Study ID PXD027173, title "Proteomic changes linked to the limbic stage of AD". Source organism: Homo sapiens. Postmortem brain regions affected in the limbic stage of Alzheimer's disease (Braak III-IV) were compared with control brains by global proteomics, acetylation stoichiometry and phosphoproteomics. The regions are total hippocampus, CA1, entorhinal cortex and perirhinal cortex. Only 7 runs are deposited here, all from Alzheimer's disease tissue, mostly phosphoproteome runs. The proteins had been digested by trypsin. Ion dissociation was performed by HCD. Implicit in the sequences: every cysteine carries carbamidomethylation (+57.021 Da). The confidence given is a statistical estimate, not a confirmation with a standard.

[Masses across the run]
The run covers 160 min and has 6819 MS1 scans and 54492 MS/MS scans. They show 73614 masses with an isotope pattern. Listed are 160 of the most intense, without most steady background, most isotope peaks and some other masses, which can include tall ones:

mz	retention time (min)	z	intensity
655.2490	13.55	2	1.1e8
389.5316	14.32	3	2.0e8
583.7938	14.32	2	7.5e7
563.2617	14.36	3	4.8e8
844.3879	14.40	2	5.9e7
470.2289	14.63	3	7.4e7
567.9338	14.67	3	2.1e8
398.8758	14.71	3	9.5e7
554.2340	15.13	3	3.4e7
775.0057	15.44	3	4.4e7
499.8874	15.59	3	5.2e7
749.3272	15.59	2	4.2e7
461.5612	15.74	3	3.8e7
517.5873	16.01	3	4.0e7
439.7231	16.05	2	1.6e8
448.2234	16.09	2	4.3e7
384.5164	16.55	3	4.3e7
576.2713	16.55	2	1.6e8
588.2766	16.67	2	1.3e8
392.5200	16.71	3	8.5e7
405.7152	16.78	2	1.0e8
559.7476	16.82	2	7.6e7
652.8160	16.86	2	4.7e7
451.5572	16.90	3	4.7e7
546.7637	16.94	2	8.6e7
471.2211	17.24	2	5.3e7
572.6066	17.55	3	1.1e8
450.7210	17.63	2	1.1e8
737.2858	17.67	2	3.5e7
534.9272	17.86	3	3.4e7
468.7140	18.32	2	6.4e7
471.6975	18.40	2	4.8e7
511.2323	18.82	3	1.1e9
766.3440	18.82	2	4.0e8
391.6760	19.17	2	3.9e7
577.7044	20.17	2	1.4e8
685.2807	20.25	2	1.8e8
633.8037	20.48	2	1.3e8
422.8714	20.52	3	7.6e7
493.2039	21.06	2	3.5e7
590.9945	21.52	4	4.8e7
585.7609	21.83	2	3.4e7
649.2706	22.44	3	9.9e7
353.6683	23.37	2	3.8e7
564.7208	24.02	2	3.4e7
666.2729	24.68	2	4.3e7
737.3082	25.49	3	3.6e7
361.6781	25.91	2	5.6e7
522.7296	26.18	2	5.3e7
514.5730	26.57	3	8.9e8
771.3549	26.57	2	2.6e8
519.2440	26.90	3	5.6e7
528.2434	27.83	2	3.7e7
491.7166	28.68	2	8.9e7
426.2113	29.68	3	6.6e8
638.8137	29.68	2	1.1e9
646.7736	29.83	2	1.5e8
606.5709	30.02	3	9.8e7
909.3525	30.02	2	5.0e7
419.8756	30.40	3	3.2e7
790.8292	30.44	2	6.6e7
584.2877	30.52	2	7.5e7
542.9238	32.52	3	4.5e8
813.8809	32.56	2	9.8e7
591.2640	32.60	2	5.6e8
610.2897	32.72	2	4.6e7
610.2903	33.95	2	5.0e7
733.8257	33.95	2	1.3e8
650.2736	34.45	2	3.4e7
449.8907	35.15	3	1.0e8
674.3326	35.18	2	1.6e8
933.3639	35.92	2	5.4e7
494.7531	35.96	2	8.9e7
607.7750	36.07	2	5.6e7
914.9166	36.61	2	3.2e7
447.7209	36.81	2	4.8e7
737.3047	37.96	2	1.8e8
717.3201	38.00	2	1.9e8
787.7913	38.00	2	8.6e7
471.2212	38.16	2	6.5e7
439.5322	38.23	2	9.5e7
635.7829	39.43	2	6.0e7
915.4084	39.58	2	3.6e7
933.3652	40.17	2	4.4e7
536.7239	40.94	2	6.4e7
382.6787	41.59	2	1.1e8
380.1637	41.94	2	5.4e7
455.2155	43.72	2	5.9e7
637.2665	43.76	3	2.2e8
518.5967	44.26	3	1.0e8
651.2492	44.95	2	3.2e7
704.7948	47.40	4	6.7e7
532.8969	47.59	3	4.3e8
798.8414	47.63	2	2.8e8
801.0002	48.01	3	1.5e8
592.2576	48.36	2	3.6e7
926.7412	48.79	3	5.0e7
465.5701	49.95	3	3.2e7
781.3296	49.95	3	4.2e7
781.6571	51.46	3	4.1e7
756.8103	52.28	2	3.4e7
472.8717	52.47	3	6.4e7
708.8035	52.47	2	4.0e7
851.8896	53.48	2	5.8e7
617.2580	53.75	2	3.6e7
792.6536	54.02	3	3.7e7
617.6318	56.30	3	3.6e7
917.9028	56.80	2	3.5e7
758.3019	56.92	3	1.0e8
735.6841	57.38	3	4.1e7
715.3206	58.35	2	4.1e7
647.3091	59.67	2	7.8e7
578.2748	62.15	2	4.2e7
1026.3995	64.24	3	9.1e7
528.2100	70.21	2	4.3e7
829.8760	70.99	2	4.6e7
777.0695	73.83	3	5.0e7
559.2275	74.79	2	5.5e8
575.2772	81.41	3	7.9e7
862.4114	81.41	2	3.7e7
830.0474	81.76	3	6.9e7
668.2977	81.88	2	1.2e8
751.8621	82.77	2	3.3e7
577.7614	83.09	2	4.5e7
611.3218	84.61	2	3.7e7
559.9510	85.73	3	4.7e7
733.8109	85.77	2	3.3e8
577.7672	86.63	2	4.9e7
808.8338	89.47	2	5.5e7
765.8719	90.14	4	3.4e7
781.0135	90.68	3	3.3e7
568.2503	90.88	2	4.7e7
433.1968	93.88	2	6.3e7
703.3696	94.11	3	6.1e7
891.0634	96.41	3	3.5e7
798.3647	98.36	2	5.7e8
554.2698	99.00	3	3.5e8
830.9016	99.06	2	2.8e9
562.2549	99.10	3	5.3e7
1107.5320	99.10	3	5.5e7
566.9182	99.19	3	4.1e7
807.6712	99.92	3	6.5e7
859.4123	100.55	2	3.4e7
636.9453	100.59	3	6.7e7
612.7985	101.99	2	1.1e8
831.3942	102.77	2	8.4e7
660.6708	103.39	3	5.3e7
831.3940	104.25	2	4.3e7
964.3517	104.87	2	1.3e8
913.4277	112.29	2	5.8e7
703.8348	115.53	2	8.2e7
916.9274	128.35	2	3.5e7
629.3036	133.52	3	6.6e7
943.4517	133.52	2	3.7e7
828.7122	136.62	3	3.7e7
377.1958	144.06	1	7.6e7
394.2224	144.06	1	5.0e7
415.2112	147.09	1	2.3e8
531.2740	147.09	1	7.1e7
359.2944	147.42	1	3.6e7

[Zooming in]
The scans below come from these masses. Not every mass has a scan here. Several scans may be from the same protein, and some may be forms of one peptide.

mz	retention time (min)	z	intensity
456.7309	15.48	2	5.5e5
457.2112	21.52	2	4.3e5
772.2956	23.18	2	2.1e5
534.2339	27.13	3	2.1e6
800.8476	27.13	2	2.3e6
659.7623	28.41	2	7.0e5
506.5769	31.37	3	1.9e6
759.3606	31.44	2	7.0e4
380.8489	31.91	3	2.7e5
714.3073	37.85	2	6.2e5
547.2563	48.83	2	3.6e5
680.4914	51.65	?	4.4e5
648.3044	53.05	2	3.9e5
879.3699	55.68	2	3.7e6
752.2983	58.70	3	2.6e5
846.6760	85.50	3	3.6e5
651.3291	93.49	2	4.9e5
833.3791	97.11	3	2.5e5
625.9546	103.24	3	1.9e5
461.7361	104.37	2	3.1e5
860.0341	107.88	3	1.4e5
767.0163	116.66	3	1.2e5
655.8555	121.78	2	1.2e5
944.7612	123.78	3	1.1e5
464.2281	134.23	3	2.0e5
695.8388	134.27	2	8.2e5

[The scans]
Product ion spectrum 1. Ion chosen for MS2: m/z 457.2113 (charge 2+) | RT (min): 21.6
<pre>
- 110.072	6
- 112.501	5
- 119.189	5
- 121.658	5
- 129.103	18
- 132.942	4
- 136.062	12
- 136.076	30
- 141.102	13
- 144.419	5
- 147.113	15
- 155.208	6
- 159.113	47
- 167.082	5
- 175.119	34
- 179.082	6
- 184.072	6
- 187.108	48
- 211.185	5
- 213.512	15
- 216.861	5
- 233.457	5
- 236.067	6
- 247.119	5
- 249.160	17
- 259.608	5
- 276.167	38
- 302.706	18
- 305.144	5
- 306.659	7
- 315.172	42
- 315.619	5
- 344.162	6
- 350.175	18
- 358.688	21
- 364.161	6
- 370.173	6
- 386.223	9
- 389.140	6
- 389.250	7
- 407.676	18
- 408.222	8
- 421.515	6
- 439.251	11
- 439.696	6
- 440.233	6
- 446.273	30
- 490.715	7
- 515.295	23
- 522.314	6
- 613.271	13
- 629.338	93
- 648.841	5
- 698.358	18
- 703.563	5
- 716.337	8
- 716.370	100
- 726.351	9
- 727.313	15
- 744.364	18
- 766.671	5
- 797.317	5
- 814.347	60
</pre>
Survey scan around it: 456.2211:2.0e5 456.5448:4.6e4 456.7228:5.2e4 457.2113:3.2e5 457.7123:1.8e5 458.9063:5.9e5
Ions assigned: [(175.12, "y1"), (276.17, "y2"), (389.25, "y3"), (446.27, "y4"), (613.27, "y5"), (727.31, "y6"), (364.16, "y6 2+"), (814.35, "y7"), (407.68, "y7 2+"), (187.11, "b2"), (515.30, "y5-H3PO4"), (629.34, "y6-H3PO4"), (315.17, "y6-H3PO4 2+"), (716.37, "y7-H3PO4"), (797.32, "y7-NH3"), (358.69, "y7-H3PO4 2+"), (370.17, "b4-H3PO4"), (159.11, "a2"), (408.22, "precursor-H3PO4 2+")]
Possible peptides: {"VSNS[Phospho]GITR": 0.99}
From: T-complex protein 1 subunit delta (CCT4, P50991)

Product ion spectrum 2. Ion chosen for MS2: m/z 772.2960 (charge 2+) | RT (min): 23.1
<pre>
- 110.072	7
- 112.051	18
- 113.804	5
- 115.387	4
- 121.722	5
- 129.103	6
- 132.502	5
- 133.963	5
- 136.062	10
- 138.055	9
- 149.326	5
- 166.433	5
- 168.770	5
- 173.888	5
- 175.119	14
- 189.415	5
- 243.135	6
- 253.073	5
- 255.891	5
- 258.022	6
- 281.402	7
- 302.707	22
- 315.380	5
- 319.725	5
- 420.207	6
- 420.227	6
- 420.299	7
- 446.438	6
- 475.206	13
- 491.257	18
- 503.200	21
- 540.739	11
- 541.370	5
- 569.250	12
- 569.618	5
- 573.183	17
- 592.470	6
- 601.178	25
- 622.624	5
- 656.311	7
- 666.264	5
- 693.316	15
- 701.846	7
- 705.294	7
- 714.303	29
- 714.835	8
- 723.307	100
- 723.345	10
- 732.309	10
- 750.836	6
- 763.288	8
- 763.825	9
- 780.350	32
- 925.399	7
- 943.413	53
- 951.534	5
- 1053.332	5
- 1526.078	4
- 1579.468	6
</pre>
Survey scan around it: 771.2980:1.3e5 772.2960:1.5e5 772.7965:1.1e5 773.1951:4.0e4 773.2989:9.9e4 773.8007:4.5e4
Ions assigned: [(175.12, "y1"), (491.26, "y4"), (693.32, "y6"), (780.35, "y7"), (943.41, "y8"), (540.74, "y9 2+"), (569.25, "y10 2+"), (601.18, "b5"), (1053.33, "b9"), (925.40, "y8-H2O"), (503.20, "b5-H3PO4"), (666.26, "b6-H3PO4"), (573.18, "a5"), (723.31, "precursor-H3PO4 2+"), (763.29, "precursor-H2O 2+"), (110.07, "immonium H")]
Possible peptides: {"[Gln->pyro-Glu]-QNT[Phospho]GHYSSDNTTR": 0.99}
From: Tomoregulin-2 (TMEFF2, Q9UIK5)

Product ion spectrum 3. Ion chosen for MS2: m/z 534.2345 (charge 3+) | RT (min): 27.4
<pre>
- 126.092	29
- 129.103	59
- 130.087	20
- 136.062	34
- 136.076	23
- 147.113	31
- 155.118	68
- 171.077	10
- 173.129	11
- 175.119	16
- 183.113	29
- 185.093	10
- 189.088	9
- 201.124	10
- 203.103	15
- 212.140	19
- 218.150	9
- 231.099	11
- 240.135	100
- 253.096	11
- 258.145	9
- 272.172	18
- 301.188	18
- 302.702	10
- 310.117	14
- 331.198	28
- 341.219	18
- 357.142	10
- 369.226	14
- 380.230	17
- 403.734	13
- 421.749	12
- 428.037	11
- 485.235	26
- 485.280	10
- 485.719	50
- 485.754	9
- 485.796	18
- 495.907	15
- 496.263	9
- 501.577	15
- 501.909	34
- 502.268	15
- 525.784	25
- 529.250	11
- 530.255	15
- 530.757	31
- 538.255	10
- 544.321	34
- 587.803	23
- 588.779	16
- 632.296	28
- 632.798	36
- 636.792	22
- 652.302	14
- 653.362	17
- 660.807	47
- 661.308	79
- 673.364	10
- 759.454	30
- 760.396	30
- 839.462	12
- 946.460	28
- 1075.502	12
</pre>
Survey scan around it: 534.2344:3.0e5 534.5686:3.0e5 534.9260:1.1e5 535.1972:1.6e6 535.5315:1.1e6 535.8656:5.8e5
Ions assigned: [(147.11, "y1"), (301.19, "y3"), (544.32, "y5"), (673.36, "y6"), (760.40, "y7"), (946.46, "y9"), (1075.50, "y10"), (538.26, "y10 2+"), (588.78, "y11 2+"), (632.30, "y12 2+"), (660.81, "y13 2+"), (129.10, "y1-H2O"), (130.09, "y1-NH3"), (529.25, "y10-H2O 2+"), (183.11, "b2-H3PO4"), (240.14, "b3-H3PO4"), (253.10, "a2"), (310.12, "a3"), (501.58, "precursor-H3PO4 3+"), (258.15, "int. LGS"), (632.80, "y12 2+ isotope")]
Possible peptides: {"S[Phospho]LGSTEGESESRPGK": 0.99}
From: Regulator of G-protein signaling 14 (RGS14, O43566)

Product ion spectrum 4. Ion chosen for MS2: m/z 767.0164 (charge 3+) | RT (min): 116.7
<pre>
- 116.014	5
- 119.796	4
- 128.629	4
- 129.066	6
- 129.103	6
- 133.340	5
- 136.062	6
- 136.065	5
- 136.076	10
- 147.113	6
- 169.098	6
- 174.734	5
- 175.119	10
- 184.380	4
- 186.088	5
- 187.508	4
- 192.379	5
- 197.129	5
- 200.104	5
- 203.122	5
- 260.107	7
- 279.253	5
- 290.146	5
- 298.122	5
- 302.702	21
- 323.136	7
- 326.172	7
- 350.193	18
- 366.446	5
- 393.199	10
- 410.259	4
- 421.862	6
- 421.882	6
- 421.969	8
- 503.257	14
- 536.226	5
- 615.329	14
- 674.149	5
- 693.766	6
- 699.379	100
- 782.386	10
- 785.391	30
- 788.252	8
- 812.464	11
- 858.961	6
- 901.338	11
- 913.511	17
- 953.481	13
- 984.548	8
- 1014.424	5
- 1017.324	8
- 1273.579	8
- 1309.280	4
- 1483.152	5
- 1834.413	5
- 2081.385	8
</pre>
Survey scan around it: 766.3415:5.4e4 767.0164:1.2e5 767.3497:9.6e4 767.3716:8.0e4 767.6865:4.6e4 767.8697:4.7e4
Ions assigned: [(175.12, "y1"), (503.26, "y5"), (699.38, "y7"), (350.19, "y7 2+"), (812.46, "y8"), (913.51, "y9"), (984.55, "y10"), (674.15, "b6"), (1017.32, "b9")]
Possible peptides: {"SS[Phospho]SCGDTELLGQATLPVGSPSR": 0.30, "S[Phospho]SSCGDTELLGQATLPVGSPSR": 0.30, "SSS[Phospho]CGDTELLGQATLPVGSPSR": 0.25}
From: Phospholipid transfer protein C2CD2L (C2CD2L, O14523)

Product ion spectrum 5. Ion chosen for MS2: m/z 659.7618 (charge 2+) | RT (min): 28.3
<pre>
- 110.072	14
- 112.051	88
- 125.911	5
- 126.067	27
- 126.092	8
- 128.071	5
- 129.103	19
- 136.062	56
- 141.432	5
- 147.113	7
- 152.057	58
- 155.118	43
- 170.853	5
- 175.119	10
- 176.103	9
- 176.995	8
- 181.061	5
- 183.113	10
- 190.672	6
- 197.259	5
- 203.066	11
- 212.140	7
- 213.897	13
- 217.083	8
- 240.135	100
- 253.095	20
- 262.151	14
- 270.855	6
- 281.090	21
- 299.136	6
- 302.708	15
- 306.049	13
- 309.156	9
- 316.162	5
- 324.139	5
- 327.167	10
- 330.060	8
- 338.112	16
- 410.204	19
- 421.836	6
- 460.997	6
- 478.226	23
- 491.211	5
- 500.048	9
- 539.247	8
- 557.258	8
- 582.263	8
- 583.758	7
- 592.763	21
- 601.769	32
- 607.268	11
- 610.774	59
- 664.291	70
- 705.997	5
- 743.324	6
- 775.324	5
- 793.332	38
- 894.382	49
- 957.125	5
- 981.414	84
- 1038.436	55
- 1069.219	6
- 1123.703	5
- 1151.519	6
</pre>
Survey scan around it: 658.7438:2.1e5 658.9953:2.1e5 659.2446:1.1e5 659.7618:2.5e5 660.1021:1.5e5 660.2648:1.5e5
Against scan 3, the neutral mass is about 282.17 Da lighter. Shifted by that mass, divided by the ion's charge: that scan's y5 to 262.15 (y2 here), y7 to 478.23 (y4 here), y9 to 664.29 (y6 here), y10 to 793.33 (y7 here), y12 2+ to 491.21 (y9 2+ here).
Ions assigned: [(175.12, "y1"), (262.15, "y2"), (478.23, "y4"), (607.27, "y5"), (664.29, "y6"), (793.33, "y7"), (894.38, "y8"), (981.41, "y9"), (491.21, "y9 2+"), (1038.44, "y10"), (1151.52, "y11"), (281.09, "b2"), (338.11, "b3"), (324.14, "y6-NH3 2+"), (775.32, "y7-H2O"), (183.11, "b2-H3PO4"), (240.14, "b3-H3PO4"), (327.17, "b4-H3PO4"), (557.26, "b6-H3PO4"), (743.32, "b8-H3PO4"), (253.10, "a2"), (610.77, "precursor-H3PO4 2+"), (217.08, "int. ES")]
Possible peptides: {"S[Phospho]LGSTEGESESR": 0.99}
From: Regulator of G-protein signaling 14 (RGS14, O43566)

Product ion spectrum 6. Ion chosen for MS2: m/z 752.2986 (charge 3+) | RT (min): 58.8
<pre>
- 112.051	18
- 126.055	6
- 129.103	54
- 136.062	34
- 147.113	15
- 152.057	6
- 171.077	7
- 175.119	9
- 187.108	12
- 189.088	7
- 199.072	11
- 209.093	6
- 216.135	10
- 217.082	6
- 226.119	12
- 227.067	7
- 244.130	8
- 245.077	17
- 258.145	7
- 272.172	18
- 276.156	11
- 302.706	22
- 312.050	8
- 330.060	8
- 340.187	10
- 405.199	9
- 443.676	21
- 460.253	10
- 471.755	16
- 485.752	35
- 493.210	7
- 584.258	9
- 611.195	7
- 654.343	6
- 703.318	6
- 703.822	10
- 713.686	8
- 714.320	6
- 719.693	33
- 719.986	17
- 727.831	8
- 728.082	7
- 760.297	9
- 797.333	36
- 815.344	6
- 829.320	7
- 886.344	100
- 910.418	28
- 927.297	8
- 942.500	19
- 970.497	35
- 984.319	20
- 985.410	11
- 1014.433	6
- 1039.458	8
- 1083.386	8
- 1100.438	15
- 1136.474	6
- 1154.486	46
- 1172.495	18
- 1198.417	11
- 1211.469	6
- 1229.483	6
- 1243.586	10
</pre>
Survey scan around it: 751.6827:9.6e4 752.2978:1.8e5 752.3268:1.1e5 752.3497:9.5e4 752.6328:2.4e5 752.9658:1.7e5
Ions assigned: no ion series assigned
Possible peptides: no confident match

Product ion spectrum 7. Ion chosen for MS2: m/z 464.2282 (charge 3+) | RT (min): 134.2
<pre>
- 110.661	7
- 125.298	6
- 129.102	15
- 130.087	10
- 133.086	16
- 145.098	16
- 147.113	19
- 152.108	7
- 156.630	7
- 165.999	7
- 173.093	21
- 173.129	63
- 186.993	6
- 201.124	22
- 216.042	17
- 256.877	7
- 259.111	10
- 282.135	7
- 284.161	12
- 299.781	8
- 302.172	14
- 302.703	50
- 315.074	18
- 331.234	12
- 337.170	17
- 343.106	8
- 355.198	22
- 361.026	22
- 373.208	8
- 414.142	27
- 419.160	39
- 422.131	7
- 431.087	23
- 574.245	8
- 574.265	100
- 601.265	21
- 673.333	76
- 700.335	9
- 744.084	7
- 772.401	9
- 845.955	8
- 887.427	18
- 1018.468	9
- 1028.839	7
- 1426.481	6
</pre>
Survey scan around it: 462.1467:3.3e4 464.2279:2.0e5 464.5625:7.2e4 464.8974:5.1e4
Ions assigned: [(147.11, "y1"), (331.23, "y3"), (574.27, "y4"), (673.33, "y5"), (337.17, "y5 2+"), (772.40, "y6"), (887.43, "y7"), (1018.47, "y8"), (201.12, "b2"), (302.17, "b3"), (373.21, "b4"), (129.10, "y1-H2O"), (130.09, "y1-NH3"), (284.16, "b3-H2O"), (355.20, "b4-H2O"), (601.27, "b6-H2O"), (700.34, "b7-H2O"), (173.13, "a2"), (145.10, "int. TA-CO"), (173.09, "int. TA"), (315.07, "int. Y[Phospho]A"), (343.11, "int. VY[Phospho]"), (414.14, "int. VY[Phospho]A"), (419.16, "int. TAMD"), (216.04, "immonium Y(ph)")]
Possible peptides: {"TVTAMDVVY[Phospho]ALK": 0.99}
From: Histone H4 (H4C1, P62805)

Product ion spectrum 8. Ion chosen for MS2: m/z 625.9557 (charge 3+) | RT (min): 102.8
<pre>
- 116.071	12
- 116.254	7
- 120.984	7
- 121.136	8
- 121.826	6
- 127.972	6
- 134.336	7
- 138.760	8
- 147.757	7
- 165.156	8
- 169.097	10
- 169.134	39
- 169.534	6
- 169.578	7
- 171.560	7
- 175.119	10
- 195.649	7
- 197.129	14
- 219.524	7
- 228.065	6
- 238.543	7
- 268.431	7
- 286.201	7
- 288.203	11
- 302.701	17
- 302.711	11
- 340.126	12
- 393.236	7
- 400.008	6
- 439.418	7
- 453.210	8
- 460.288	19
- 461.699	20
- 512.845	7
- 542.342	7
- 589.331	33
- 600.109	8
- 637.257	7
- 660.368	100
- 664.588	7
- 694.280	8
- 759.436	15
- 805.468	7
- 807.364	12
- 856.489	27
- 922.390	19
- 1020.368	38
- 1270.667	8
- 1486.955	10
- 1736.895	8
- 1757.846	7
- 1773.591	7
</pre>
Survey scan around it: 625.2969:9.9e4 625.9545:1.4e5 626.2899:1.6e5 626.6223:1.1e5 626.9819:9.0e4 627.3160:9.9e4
Ions assigned: [(175.12, "y1"), (288.20, "y2"), (460.29, "y4"), (589.33, "y5"), (660.37, "y6"), (759.44, "y7"), (856.49, "y8"), (340.13, "b3"), (453.21, "b4"), (1020.37, "b9"), (637.26, "b6-H3PO4"), (694.28, "b7-H3PO4"), (807.36, "b8-H3PO4"), (922.39, "b9-H3PO4"), (461.70, "b9-H3PO4 2+"), (169.13, "int. PV-CO"), (197.13, "int. PV")]
Possible peptides: {"DSHLS[Phospho]N[Deamidated]GLDPVAETAIR": 0.90}
From: Phospholipid transfer protein C2CD2L (C2CD2L, O14523)

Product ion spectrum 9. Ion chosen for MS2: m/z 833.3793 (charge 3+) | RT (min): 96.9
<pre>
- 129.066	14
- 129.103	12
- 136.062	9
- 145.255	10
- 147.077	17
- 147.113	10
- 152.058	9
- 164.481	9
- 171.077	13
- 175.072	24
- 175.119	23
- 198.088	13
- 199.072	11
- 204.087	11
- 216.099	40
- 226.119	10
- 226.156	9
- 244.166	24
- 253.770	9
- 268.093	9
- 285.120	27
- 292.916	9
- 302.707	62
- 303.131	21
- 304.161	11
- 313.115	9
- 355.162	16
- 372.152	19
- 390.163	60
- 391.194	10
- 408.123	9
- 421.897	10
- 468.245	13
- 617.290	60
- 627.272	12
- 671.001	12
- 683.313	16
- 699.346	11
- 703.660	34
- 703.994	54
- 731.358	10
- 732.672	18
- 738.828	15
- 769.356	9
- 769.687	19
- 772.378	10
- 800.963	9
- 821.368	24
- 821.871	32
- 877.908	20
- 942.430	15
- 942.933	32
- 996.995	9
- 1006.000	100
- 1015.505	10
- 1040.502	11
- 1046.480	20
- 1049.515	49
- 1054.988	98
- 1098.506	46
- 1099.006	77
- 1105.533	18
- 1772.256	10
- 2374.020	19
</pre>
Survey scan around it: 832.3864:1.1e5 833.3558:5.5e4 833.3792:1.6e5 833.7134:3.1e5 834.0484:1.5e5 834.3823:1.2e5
Ions assigned: [(175.12, "y1"), (304.16, "y2"), (391.19, "y3"), (617.29, "y5"), (683.31, "y11 2+"), (821.37, "y13 2+"), (877.91, "y14 2+"), (942.43, "y15 2+"), (1054.99, "y17 2+"), (1098.51, "y18 2+"), (732.67, "y18 3+"), (175.07, "b2"), (303.13, "b3"), (390.16, "b4"), (738.83, "y12-H2O 2+"), (772.38, "y13-H3PO4 2+"), (1006.00, "y17-H3PO4 2+"), (1046.48, "y17-NH3 2+"), (1049.52, "y18-H3PO4 2+"), (285.12, "b3-H2O"), (372.15, "b4-H2O"), (147.08, "a2"), (198.09, "int. SQ-H2O"), (216.10, "int. SQ"), (226.12, "int. PQ"), (355.16, "int. PQE"), (468.25, "int. PQEL"), (821.87, "y13 2+ isotope"), (942.93, "y15 2+ isotope"), (1099.01, "y18 2+ isotope")]
Possible peptides: {"SSQSPQELFEISRPQS[Phospho]PESER": 0.90, "SSQSPQELFEIS[Phospho]RPQSPESER": 0.05}
From: Voltage-gated delayed rectifier potassium channel KCNH1 (KCNH1, O95259)

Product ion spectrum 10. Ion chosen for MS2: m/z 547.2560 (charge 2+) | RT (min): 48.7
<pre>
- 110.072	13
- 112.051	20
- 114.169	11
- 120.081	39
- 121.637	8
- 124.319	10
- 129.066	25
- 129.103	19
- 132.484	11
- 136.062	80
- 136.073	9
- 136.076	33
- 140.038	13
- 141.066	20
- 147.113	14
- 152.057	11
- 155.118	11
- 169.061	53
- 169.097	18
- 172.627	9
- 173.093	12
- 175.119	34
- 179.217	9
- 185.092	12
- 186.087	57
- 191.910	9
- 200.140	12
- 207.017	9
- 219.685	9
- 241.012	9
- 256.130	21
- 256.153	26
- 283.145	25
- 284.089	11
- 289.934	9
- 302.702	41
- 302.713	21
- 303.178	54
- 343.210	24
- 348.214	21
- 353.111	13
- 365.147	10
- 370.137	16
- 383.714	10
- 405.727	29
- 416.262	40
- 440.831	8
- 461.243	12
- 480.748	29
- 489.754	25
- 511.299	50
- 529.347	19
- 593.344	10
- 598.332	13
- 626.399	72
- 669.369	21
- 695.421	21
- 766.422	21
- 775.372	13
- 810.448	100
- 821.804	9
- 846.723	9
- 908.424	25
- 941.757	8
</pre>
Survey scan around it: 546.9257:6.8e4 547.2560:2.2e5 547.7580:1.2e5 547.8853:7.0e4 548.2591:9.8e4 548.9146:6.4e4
Ions assigned: [(175.12, "y1"), (303.18, "y2"), (416.26, "y3"), (529.35, "y4"), (626.40, "y5"), (908.42, "y7"), (186.09, "b2"), (695.42, "y6-H3PO4"), (348.21, "y6-H3PO4 2+"), (810.45, "y7-H3PO4"), (405.73, "y7-H3PO4 2+"), (169.06, "b2-NH3"), (284.09, "b3-NH3"), (370.14, "b4-H3PO4")]
Possible peptides: {"GQDS[Phospho]PLLQR": 0.99}
From: Brefeldin A-inhibited guanine nucleotide-exchange protein 3 (ARFGEF3, Q5TH69)

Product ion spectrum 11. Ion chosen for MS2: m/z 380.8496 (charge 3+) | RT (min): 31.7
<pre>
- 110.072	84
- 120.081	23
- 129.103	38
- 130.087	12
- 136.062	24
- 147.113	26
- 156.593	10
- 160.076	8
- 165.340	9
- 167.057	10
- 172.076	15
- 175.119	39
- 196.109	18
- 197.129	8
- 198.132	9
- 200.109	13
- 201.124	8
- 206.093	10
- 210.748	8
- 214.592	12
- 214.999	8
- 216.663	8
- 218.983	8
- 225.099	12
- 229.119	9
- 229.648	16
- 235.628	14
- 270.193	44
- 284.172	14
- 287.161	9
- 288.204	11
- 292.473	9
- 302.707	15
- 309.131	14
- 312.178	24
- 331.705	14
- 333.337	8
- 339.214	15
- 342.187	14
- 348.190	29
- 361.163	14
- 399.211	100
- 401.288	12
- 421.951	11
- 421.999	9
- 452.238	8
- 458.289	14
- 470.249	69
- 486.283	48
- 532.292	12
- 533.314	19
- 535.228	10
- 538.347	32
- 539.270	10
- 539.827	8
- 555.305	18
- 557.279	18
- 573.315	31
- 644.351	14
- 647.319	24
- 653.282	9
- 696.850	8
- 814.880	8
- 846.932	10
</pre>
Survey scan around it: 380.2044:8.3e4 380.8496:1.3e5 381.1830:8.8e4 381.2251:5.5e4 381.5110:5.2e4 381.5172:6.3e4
Ions assigned: [(175.12, "y1"), (312.18, "y2"), (156.59, "y2 2+"), (399.21, "y3"), (200.11, "y3 2+"), (470.25, "y4"), (235.63, "y4 2+"), (557.28, "y5"), (270.19, "b2"), (452.24, "y4-H2O"), (539.27, "y5-H2O"), (339.21, "b3-H3PO4"), (486.28, "b4-H3PO4"), (573.32, "b5-H3PO4"), (653.28, "b5-H2O"), (287.16, "b5-H3PO4 2+"), (644.35, "b6-H3PO4"), (348.19, "precursor-H3PO4 3+"), (225.10, "int. SH"), (110.07, "immonium H"), (120.08, "immonium F")]
Possible peptides: {"RIS[Phospho]FSASHR": 0.99}
From: 6-pyruvoyl tetrahydrobiopterin synthase (PTS, Q03393)

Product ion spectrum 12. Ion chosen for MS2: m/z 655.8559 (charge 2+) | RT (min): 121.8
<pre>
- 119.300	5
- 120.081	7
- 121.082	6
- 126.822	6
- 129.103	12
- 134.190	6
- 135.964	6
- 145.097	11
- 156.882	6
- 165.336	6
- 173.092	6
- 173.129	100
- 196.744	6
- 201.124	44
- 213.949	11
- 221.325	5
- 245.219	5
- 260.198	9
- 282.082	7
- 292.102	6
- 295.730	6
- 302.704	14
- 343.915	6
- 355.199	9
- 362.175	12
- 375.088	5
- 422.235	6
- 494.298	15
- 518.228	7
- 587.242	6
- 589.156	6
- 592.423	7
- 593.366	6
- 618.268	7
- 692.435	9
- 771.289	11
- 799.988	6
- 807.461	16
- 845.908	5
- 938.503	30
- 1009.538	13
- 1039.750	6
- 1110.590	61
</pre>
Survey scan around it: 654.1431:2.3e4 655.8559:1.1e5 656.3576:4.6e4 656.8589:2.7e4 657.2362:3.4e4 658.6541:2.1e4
Compared with scan 7, this peptide measures about 79.97 Da lighter. Recurring here: scan 7's b2. Moved by the same mass: scan 7's y4 to 494.30, y5 to 593.37, y6 to 692.44, y7 to 807.46, y8 to 938.50.
Ions assigned: [(260.20, "y2"), (494.30, "y4"), (593.37, "y5"), (692.44, "y6"), (807.46, "y7"), (938.50, "y8"), (1009.54, "y9"), (1110.59, "y10"), (201.12, "b2"), (129.10, "y1-H2O"), (355.20, "b4-H2O"), (173.13, "a2"), (145.10, "int. TA-CO"), (173.09, "int. TA")]
Possible peptides: {"TVTAMDVVYALK": 0.99}
From: Histone H4 (H4C1, P62805)

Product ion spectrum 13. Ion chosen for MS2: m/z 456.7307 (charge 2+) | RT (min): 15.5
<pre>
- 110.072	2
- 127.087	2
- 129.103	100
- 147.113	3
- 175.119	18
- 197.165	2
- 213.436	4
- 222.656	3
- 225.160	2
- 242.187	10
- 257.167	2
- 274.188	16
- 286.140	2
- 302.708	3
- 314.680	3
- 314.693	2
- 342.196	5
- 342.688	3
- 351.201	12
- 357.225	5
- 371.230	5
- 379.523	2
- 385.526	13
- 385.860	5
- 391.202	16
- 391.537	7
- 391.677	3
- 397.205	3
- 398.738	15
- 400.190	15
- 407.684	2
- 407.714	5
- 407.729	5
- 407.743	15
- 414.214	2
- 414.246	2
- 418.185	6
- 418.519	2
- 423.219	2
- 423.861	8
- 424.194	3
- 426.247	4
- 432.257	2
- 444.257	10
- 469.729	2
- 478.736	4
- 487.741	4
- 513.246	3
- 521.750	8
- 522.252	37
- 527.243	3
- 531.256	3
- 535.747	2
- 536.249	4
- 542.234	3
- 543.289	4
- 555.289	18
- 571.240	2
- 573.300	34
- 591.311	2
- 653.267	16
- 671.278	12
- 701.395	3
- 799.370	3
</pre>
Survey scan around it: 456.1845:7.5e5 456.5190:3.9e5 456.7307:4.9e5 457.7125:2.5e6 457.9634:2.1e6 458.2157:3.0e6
Ions assigned: [(175.12, "y1"), (274.19, "y2"), (542.23, "y4"), (671.28, "y5"), (799.37, "y6"), (400.19, "y6 2+"), (242.19, "b2"), (371.23, "b3"), (357.23, "y3-H3PO4"), (444.26, "y4-H3PO4"), (573.30, "y5-H3PO4"), (653.27, "y5-H2O"), (701.40, "y6-H3PO4"), (351.20, "y6-H3PO4 2+"), (391.68, "y6-NH3 2+"), (225.16, "b2-NH3"), (407.74, "precursor-H3PO4 2+")]
Possible peptides: {"LKEST[Phospho]VR": 0.90, "LKES[Phospho]TVR": 0.05}
From: Sorting nexin-3 (SNX3, O60493)

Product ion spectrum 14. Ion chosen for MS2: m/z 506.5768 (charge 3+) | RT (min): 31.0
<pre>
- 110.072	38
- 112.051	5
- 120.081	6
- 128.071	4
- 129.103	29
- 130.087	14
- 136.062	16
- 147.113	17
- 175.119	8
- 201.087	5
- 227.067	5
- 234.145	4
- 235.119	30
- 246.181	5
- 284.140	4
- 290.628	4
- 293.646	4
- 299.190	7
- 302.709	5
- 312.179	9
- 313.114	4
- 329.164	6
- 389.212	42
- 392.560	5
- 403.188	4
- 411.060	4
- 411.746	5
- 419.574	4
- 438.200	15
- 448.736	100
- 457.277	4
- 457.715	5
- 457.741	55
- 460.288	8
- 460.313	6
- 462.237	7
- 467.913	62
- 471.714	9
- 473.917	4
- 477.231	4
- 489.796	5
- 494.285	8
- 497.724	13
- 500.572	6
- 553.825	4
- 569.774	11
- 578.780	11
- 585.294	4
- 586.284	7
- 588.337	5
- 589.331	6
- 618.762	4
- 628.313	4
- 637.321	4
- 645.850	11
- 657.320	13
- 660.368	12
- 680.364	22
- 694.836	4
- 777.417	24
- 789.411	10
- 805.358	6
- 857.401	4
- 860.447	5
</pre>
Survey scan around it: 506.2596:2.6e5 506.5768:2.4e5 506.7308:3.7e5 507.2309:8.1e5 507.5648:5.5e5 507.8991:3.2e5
Ions assigned: [(147.11, "y1"), (246.18, "y2"), (460.31, "y4"), (299.19, "y5 2+"), (411.75, "y8 2+"), (489.80, "y9 2+"), (553.83, "y10 2+"), (637.32, "y11 2+"), (694.84, "y12 2+"), (129.10, "y1-H2O"), (130.09, "y1-NH3"), (588.34, "y11-H3PO4 2+"), (645.85, "y12-H3PO4 2+"), (227.07, "b2-H2O"), (473.92, "precursor-H3PO4 3+"), (500.57, "precursor-H2O 3+"), (110.07, "immonium H")]
Possible peptides: {"EDS[Phospho]QRPGAHLTVK": 0.99}
From: Heterogeneous nuclear ribonucleoprotein A1 (HNRNPA1, P09651) (or a close relative)
Another precursor seems to contribute: KDDVQAAEAEANKK, 3+, precursor 506.26. Ions: y4 460.29, b5 586.28, y5 589.33, b6 657.32, y6 660.37, y7 789.41, b8 857.40, y8 860.45

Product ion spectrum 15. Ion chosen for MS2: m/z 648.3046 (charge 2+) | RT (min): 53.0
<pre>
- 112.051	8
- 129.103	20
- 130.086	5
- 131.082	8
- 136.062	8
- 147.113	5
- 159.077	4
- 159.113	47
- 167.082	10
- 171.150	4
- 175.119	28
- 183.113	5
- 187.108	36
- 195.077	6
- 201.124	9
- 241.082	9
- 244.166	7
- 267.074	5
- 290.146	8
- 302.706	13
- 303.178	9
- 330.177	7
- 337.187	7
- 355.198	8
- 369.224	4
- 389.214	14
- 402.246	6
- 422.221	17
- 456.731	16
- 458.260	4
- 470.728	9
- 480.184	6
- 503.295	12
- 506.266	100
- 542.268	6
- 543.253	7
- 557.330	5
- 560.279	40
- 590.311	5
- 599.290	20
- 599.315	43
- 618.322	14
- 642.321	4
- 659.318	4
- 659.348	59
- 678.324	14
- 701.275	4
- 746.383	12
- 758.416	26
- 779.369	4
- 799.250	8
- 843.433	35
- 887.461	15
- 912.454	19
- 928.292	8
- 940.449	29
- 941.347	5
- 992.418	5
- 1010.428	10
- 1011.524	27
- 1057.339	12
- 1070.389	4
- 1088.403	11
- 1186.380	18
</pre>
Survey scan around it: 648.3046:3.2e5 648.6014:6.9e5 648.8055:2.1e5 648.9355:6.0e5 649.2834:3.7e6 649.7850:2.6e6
Ions assigned: [(175.12, "y1"), (303.18, "y2"), (402.25, "y3"), (503.30, "y4"), (618.32, "y5"), (746.38, "y6"), (843.43, "y7"), (422.22, "y7 2+"), (1010.43, "y8"), (187.11, "b2"), (912.45, "y8-H3PO4"), (992.42, "y8-H2O"), (456.73, "y8-H3PO4 2+"), (1011.52, "y9-H3PO4"), (506.27, "y9-H3PO4 2+"), (355.20, "b4-H3PO4"), (159.11, "a2"), (599.32, "precursor-H3PO4 2+"), (183.11, "int. TV-H2O"), (201.12, "int. TV"), (267.07, "int. VS[Phospho]")]
Possible peptides: {"SVVS[Phospho]PQDTVQR": 0.99}
From: Phosphomannomutase 1 (PMM1, Q92871)

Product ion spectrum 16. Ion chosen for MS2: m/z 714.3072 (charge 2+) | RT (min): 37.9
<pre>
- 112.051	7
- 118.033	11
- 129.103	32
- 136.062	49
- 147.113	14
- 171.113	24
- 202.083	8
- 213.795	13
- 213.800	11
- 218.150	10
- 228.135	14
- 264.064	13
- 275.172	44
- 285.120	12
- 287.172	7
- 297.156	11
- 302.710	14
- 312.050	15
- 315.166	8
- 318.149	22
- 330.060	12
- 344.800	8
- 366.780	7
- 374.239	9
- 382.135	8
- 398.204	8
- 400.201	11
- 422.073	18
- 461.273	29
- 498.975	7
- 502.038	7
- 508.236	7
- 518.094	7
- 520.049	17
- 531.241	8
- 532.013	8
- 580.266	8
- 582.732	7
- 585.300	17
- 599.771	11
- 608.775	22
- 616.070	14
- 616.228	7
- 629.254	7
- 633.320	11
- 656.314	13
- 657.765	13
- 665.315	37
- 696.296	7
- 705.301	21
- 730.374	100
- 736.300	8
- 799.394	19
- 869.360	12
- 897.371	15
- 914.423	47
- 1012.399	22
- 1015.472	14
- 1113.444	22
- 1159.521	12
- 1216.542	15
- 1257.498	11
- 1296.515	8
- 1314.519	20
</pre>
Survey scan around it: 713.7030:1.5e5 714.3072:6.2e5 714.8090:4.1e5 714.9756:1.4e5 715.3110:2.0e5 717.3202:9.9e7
Ions assigned: [(147.11, "y1"), (218.15, "y2"), (275.17, "y3"), (374.24, "y4"), (461.27, "y5"), (633.32, "y7"), (730.37, "y8"), (897.37, "y9"), (1012.40, "y10"), (1113.44, "y11"), (1257.50, "y13"), (629.25, "y13 2+"), (1314.52, "y14"), (657.77, "y14 2+"), (171.11, "b2"), (228.14, "b3"), (315.17, "b4"), (531.24, "b6"), (129.10, "y1-H2O"), (799.39, "y9-H3PO4"), (400.20, "y9-H3PO4 2+"), (914.42, "y10-H3PO4"), (1015.47, "y11-H3PO4"), (508.24, "y11-H3PO4 2+"), (1159.52, "y13-H3PO4"), (580.27, "y13-H3PO4 2+"), (1216.54, "y14-H3PO4"), (1296.52, "y14-H2O"), (608.78, "y14-H3PO4 2+"), (297.16, "b4-H2O"), (398.20, "b5-H2O"), (869.36, "b10-H3PO4"), (287.17, "a4"), (665.32, "precursor-H3PO4 2+"), (705.30, "precursor-H2O 2+"), (202.08, "int. GGS")]
Possible peptides: {"IGGSTDS[Phospho]PGDSVGAK": 0.99}
From: CAP-Gly domain-containing linker protein 3 (CLIP3, Q96DZ5)

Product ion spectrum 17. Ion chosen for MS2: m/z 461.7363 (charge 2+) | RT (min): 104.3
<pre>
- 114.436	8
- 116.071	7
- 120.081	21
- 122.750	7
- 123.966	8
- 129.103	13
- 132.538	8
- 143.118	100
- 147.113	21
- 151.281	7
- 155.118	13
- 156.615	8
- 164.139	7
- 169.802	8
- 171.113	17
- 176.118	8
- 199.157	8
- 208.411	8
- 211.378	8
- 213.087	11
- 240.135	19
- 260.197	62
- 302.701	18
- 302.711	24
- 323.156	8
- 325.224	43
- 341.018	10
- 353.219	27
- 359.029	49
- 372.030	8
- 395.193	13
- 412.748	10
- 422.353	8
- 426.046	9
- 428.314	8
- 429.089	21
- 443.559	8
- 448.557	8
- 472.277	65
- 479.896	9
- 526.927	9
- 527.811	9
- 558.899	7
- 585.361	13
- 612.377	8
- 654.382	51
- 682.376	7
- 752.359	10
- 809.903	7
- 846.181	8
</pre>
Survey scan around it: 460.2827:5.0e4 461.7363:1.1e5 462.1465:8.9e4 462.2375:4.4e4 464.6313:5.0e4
Ions assigned: [(147.11, "y1"), (260.20, "y2"), (472.28, "y4"), (585.36, "y5"), (752.36, "y6"), (171.11, "b2"), (129.10, "y1-H2O"), (654.38, "y6-H3PO4"), (240.14, "b3-H3PO4"), (353.22, "b4-H3PO4"), (143.12, "a2"), (412.75, "precursor-H3PO4 2+"), (213.09, "int. PD")]
Possible peptides: {"GLS[Phospho]LPDIK": 0.90}
From: Regulator of G-protein signaling 14 (RGS14, O43566)

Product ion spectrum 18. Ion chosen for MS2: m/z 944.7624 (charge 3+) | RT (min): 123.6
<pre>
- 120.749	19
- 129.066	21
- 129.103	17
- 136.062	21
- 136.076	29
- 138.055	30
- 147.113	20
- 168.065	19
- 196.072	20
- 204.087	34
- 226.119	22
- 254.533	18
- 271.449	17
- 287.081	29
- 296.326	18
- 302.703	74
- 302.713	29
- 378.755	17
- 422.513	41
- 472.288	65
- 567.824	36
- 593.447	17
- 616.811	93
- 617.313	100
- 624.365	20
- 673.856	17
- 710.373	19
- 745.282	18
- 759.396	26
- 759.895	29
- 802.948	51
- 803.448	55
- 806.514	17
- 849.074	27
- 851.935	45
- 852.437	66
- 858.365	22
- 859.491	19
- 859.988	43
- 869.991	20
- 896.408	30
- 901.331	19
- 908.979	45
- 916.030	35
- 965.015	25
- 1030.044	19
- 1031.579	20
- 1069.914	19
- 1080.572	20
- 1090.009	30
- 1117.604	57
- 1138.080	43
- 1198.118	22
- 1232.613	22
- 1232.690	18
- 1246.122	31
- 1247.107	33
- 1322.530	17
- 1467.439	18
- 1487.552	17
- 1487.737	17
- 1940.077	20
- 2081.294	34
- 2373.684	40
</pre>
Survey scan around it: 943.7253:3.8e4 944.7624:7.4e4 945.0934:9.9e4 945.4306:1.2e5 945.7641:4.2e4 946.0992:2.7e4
Ions assigned: [(472.29, "y4"), (1232.61, "y11"), (616.81, "y11 2+"), (759.40, "y14 2+"), (851.94, "y16 2+"), (965.02, "y18 2+"), (567.82, "y11-H3PO4 2+"), (624.37, "y12-H3PO4 2+"), (802.95, "y16-H3PO4 2+"), (859.49, "y17-H3PO4 2+"), (916.03, "y18-H3PO4 2+"), (617.31, "y11 2+ isotope"), (759.90, "y14 2+ isotope"), (803.45, "y16-H3PO4 2+ isotope"), (852.44, "y16 2+ isotope")]
Possible peptides: {"S[Phospho]SSCGDTELLGQATLPVGS[Phospho]PSRPLSR": 0.35, "SSS[Phospho]CGDTELLGQATLPVGS[Phospho]PSRPLSR": 0.15, "SS[Phospho]SCGDTELLGQATLPVGS[Phospho]PSRPLSR": 0.15, "S[Phospho]SSCGDTELLGQATLPVGSPS[Phospho]RPLSR": 0.10}
From: Phospholipid transfer protein C2CD2L (C2CD2L, O14523), if the peptide is right

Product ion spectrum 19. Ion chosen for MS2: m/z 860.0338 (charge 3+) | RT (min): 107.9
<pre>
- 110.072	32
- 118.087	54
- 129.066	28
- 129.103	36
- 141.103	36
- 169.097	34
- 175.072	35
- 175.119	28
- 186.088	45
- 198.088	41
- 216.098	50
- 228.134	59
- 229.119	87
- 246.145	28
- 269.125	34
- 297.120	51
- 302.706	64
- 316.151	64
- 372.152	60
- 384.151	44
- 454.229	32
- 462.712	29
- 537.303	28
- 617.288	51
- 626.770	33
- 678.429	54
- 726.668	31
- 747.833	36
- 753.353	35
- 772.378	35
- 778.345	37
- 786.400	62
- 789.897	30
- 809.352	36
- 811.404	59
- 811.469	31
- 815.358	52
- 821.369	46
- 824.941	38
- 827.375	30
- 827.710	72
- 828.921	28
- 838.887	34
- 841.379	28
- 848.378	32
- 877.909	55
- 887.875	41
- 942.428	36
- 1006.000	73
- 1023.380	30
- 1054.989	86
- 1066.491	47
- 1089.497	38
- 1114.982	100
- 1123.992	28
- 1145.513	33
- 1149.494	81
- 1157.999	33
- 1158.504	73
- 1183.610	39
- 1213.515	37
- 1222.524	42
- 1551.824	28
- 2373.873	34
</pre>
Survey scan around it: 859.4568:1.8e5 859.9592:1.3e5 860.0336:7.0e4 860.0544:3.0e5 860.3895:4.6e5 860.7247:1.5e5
Relative to scan 9, the neutral mass is about 79.96 Da heavier. Recurring here: scan 9's b2, y1, y5, y13 2+, y14 2+, y15 2+ and y17 2+.
Ions assigned: [(175.12, "y1"), (617.29, "y5"), (626.77, "y10 2+"), (747.83, "y12 2+"), (821.37, "y13 2+"), (877.91, "y14 2+"), (942.43, "y15 2+"), (1054.99, "y17 2+"), (175.07, "b2"), (772.38, "y13-H3PO4 2+"), (828.92, "y14-H3PO4 2+"), (1006.00, "y17-H3PO4 2+"), (1089.50, "y18-H3PO4 2+"), (372.15, "b4-H3PO4"), (827.38, "precursor-H3PO4 3+"), (827.71, "precursor-H3PO4 3+ isotope")]
Possible peptides: {"SSQS[Phospho]PQELFEISRPQS[Phospho]PESER": 0.85, "SSQS[Phospho]PQELFEIS[Phospho]RPQSPESER": 0.15}
From: Voltage-gated delayed rectifier potassium channel KCNH1 (KCNH1, O95259)

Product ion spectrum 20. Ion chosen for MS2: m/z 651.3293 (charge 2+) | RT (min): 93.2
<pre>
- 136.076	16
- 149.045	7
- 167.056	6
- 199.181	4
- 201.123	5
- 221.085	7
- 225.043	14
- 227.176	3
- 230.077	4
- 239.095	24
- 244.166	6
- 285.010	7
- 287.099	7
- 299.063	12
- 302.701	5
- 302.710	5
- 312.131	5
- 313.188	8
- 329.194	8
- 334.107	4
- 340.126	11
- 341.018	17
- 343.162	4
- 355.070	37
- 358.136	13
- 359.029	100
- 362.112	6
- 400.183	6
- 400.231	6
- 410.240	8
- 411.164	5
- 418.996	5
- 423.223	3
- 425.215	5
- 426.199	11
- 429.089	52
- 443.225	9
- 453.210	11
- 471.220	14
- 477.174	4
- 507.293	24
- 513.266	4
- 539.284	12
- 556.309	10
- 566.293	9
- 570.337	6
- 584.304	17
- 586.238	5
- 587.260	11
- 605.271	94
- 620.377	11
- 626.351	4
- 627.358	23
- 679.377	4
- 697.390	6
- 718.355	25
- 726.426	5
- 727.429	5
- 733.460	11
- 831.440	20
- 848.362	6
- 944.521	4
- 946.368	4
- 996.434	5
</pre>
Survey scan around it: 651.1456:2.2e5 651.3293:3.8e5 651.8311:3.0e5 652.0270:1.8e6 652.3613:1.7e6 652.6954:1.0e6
Ions assigned: [(244.17, "y2"), (411.16, "y3"), (605.27, "y5"), (718.36, "y6"), (831.44, "y7"), (944.52, "y8"), (358.14, "b5"), (471.22, "b6"), (584.30, "b7"), (697.39, "b8"), (313.19, "y3-H3PO4"), (410.24, "y4-H3PO4"), (507.29, "y5-H3PO4"), (587.26, "y5-H2O"), (620.38, "y6-H3PO4"), (733.46, "y7-H3PO4"), (340.13, "b5-H2O"), (453.21, "b6-H2O"), (566.29, "b7-H2O"), (679.38, "b8-H2O"), (443.23, "a6"), (556.31, "a7"), (230.08, "int. GGD"), (287.10, "int. GGGD"), (343.16, "int. GGDL"), (362.11, "int. PPS[Phospho]")]
Possible peptides: {"AGGGDLLLPPS[Phospho]PK": 0.99}
From: Brefeldin A-inhibited guanine nucleotide-exchange protein 3 (ARFGEF3, Q5TH69)

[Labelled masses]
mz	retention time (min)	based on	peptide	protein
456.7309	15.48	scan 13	LKEST[Phospho]VR (site uncertain)	SNX3
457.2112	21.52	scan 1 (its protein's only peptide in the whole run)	VSNS[Phospho]GITR	CCT4 (rests on one peptide)
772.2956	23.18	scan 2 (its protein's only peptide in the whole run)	[Gln->pyro-Glu]-QNT[Phospho]GHYSSDNTTR	TMEFF2 (rests on one peptide)
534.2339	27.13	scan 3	S[Phospho]LGSTEGESESRPGK	RGS14
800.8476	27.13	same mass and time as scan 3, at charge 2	S[Phospho]LGSTEGESESRPGK	RGS14
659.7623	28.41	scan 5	S[Phospho]LGSTEGESESR	RGS14
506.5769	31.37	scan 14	EDS[Phospho]QRPGAHLTVK	HNRNPA1 (or a close relative)
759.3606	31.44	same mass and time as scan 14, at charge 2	EDS[Phospho]QRPGAHLTVK	HNRNPA1 (or a close relative)
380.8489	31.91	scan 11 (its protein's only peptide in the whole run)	RIS[Phospho]FSASHR	PTS (rests on one peptide)
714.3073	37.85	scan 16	IGGSTDS[Phospho]PGDSVGAK	CLIP3
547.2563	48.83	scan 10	GQDS[Phospho]PLLQR	ARFGEF3
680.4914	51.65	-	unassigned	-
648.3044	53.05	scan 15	SVVS[Phospho]PQDTVQR	PMM1
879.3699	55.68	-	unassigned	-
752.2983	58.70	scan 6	unassigned	-
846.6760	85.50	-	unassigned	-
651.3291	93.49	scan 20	AGGGDLLLPPS[Phospho]PK	ARFGEF3
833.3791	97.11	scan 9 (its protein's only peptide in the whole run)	SSQSPQELFEISRPQS[Phospho]PESER (site uncertain)	KCNH1 (rests on one peptide)
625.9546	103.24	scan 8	DSHLS[Phospho]N[Deamidated]GLDPVAETAIR	C2CD2L
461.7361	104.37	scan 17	GLS[Phospho]LPDIK	RGS14
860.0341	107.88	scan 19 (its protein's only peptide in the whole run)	SSQS[Phospho]PQELFEISRPQS[Phospho]PESER (site uncertain)	KCNH1 (rests on one peptide)
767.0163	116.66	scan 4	SS[Phospho]SCGDTELLGQATLPVGSPSR (site uncertain)	C2CD2L
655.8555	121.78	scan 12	TVTAMDVVYALK	H4C1
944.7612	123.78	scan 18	S[Phospho]SSCGDTELLGQATLPVGS[Phospho]PSRPLSR (only a guess)	C2CD2L, if the peptide is right
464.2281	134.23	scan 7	TVTAMDVVY[Phospho]ALK	H4C1
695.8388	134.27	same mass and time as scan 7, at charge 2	TVTAMDVVY[Phospho]ALK	H4C1

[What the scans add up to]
- Scans 3, 5 and 17: 3 peptides of Regulator of G-protein signaling 14 (RGS14, O43566). These scans cover residues 288-302 and 336-343 of its 566 residues.
- Scans 4 and 8: 2 peptides of Phospholipid transfer protein C2CD2L (C2CD2L, O14523). These scans cover residues 356-377 and 498-514 of its 706 residues. Scan 18 may belong here too.
- Scans 10 and 20: 2 peptides of Brefeldin A-inhibited guanine nucleotide-exchange protein 3 (ARFGEF3, Q5TH69). These scans cover residues 1981-1993 and 2058-2066 of its 2177 residues.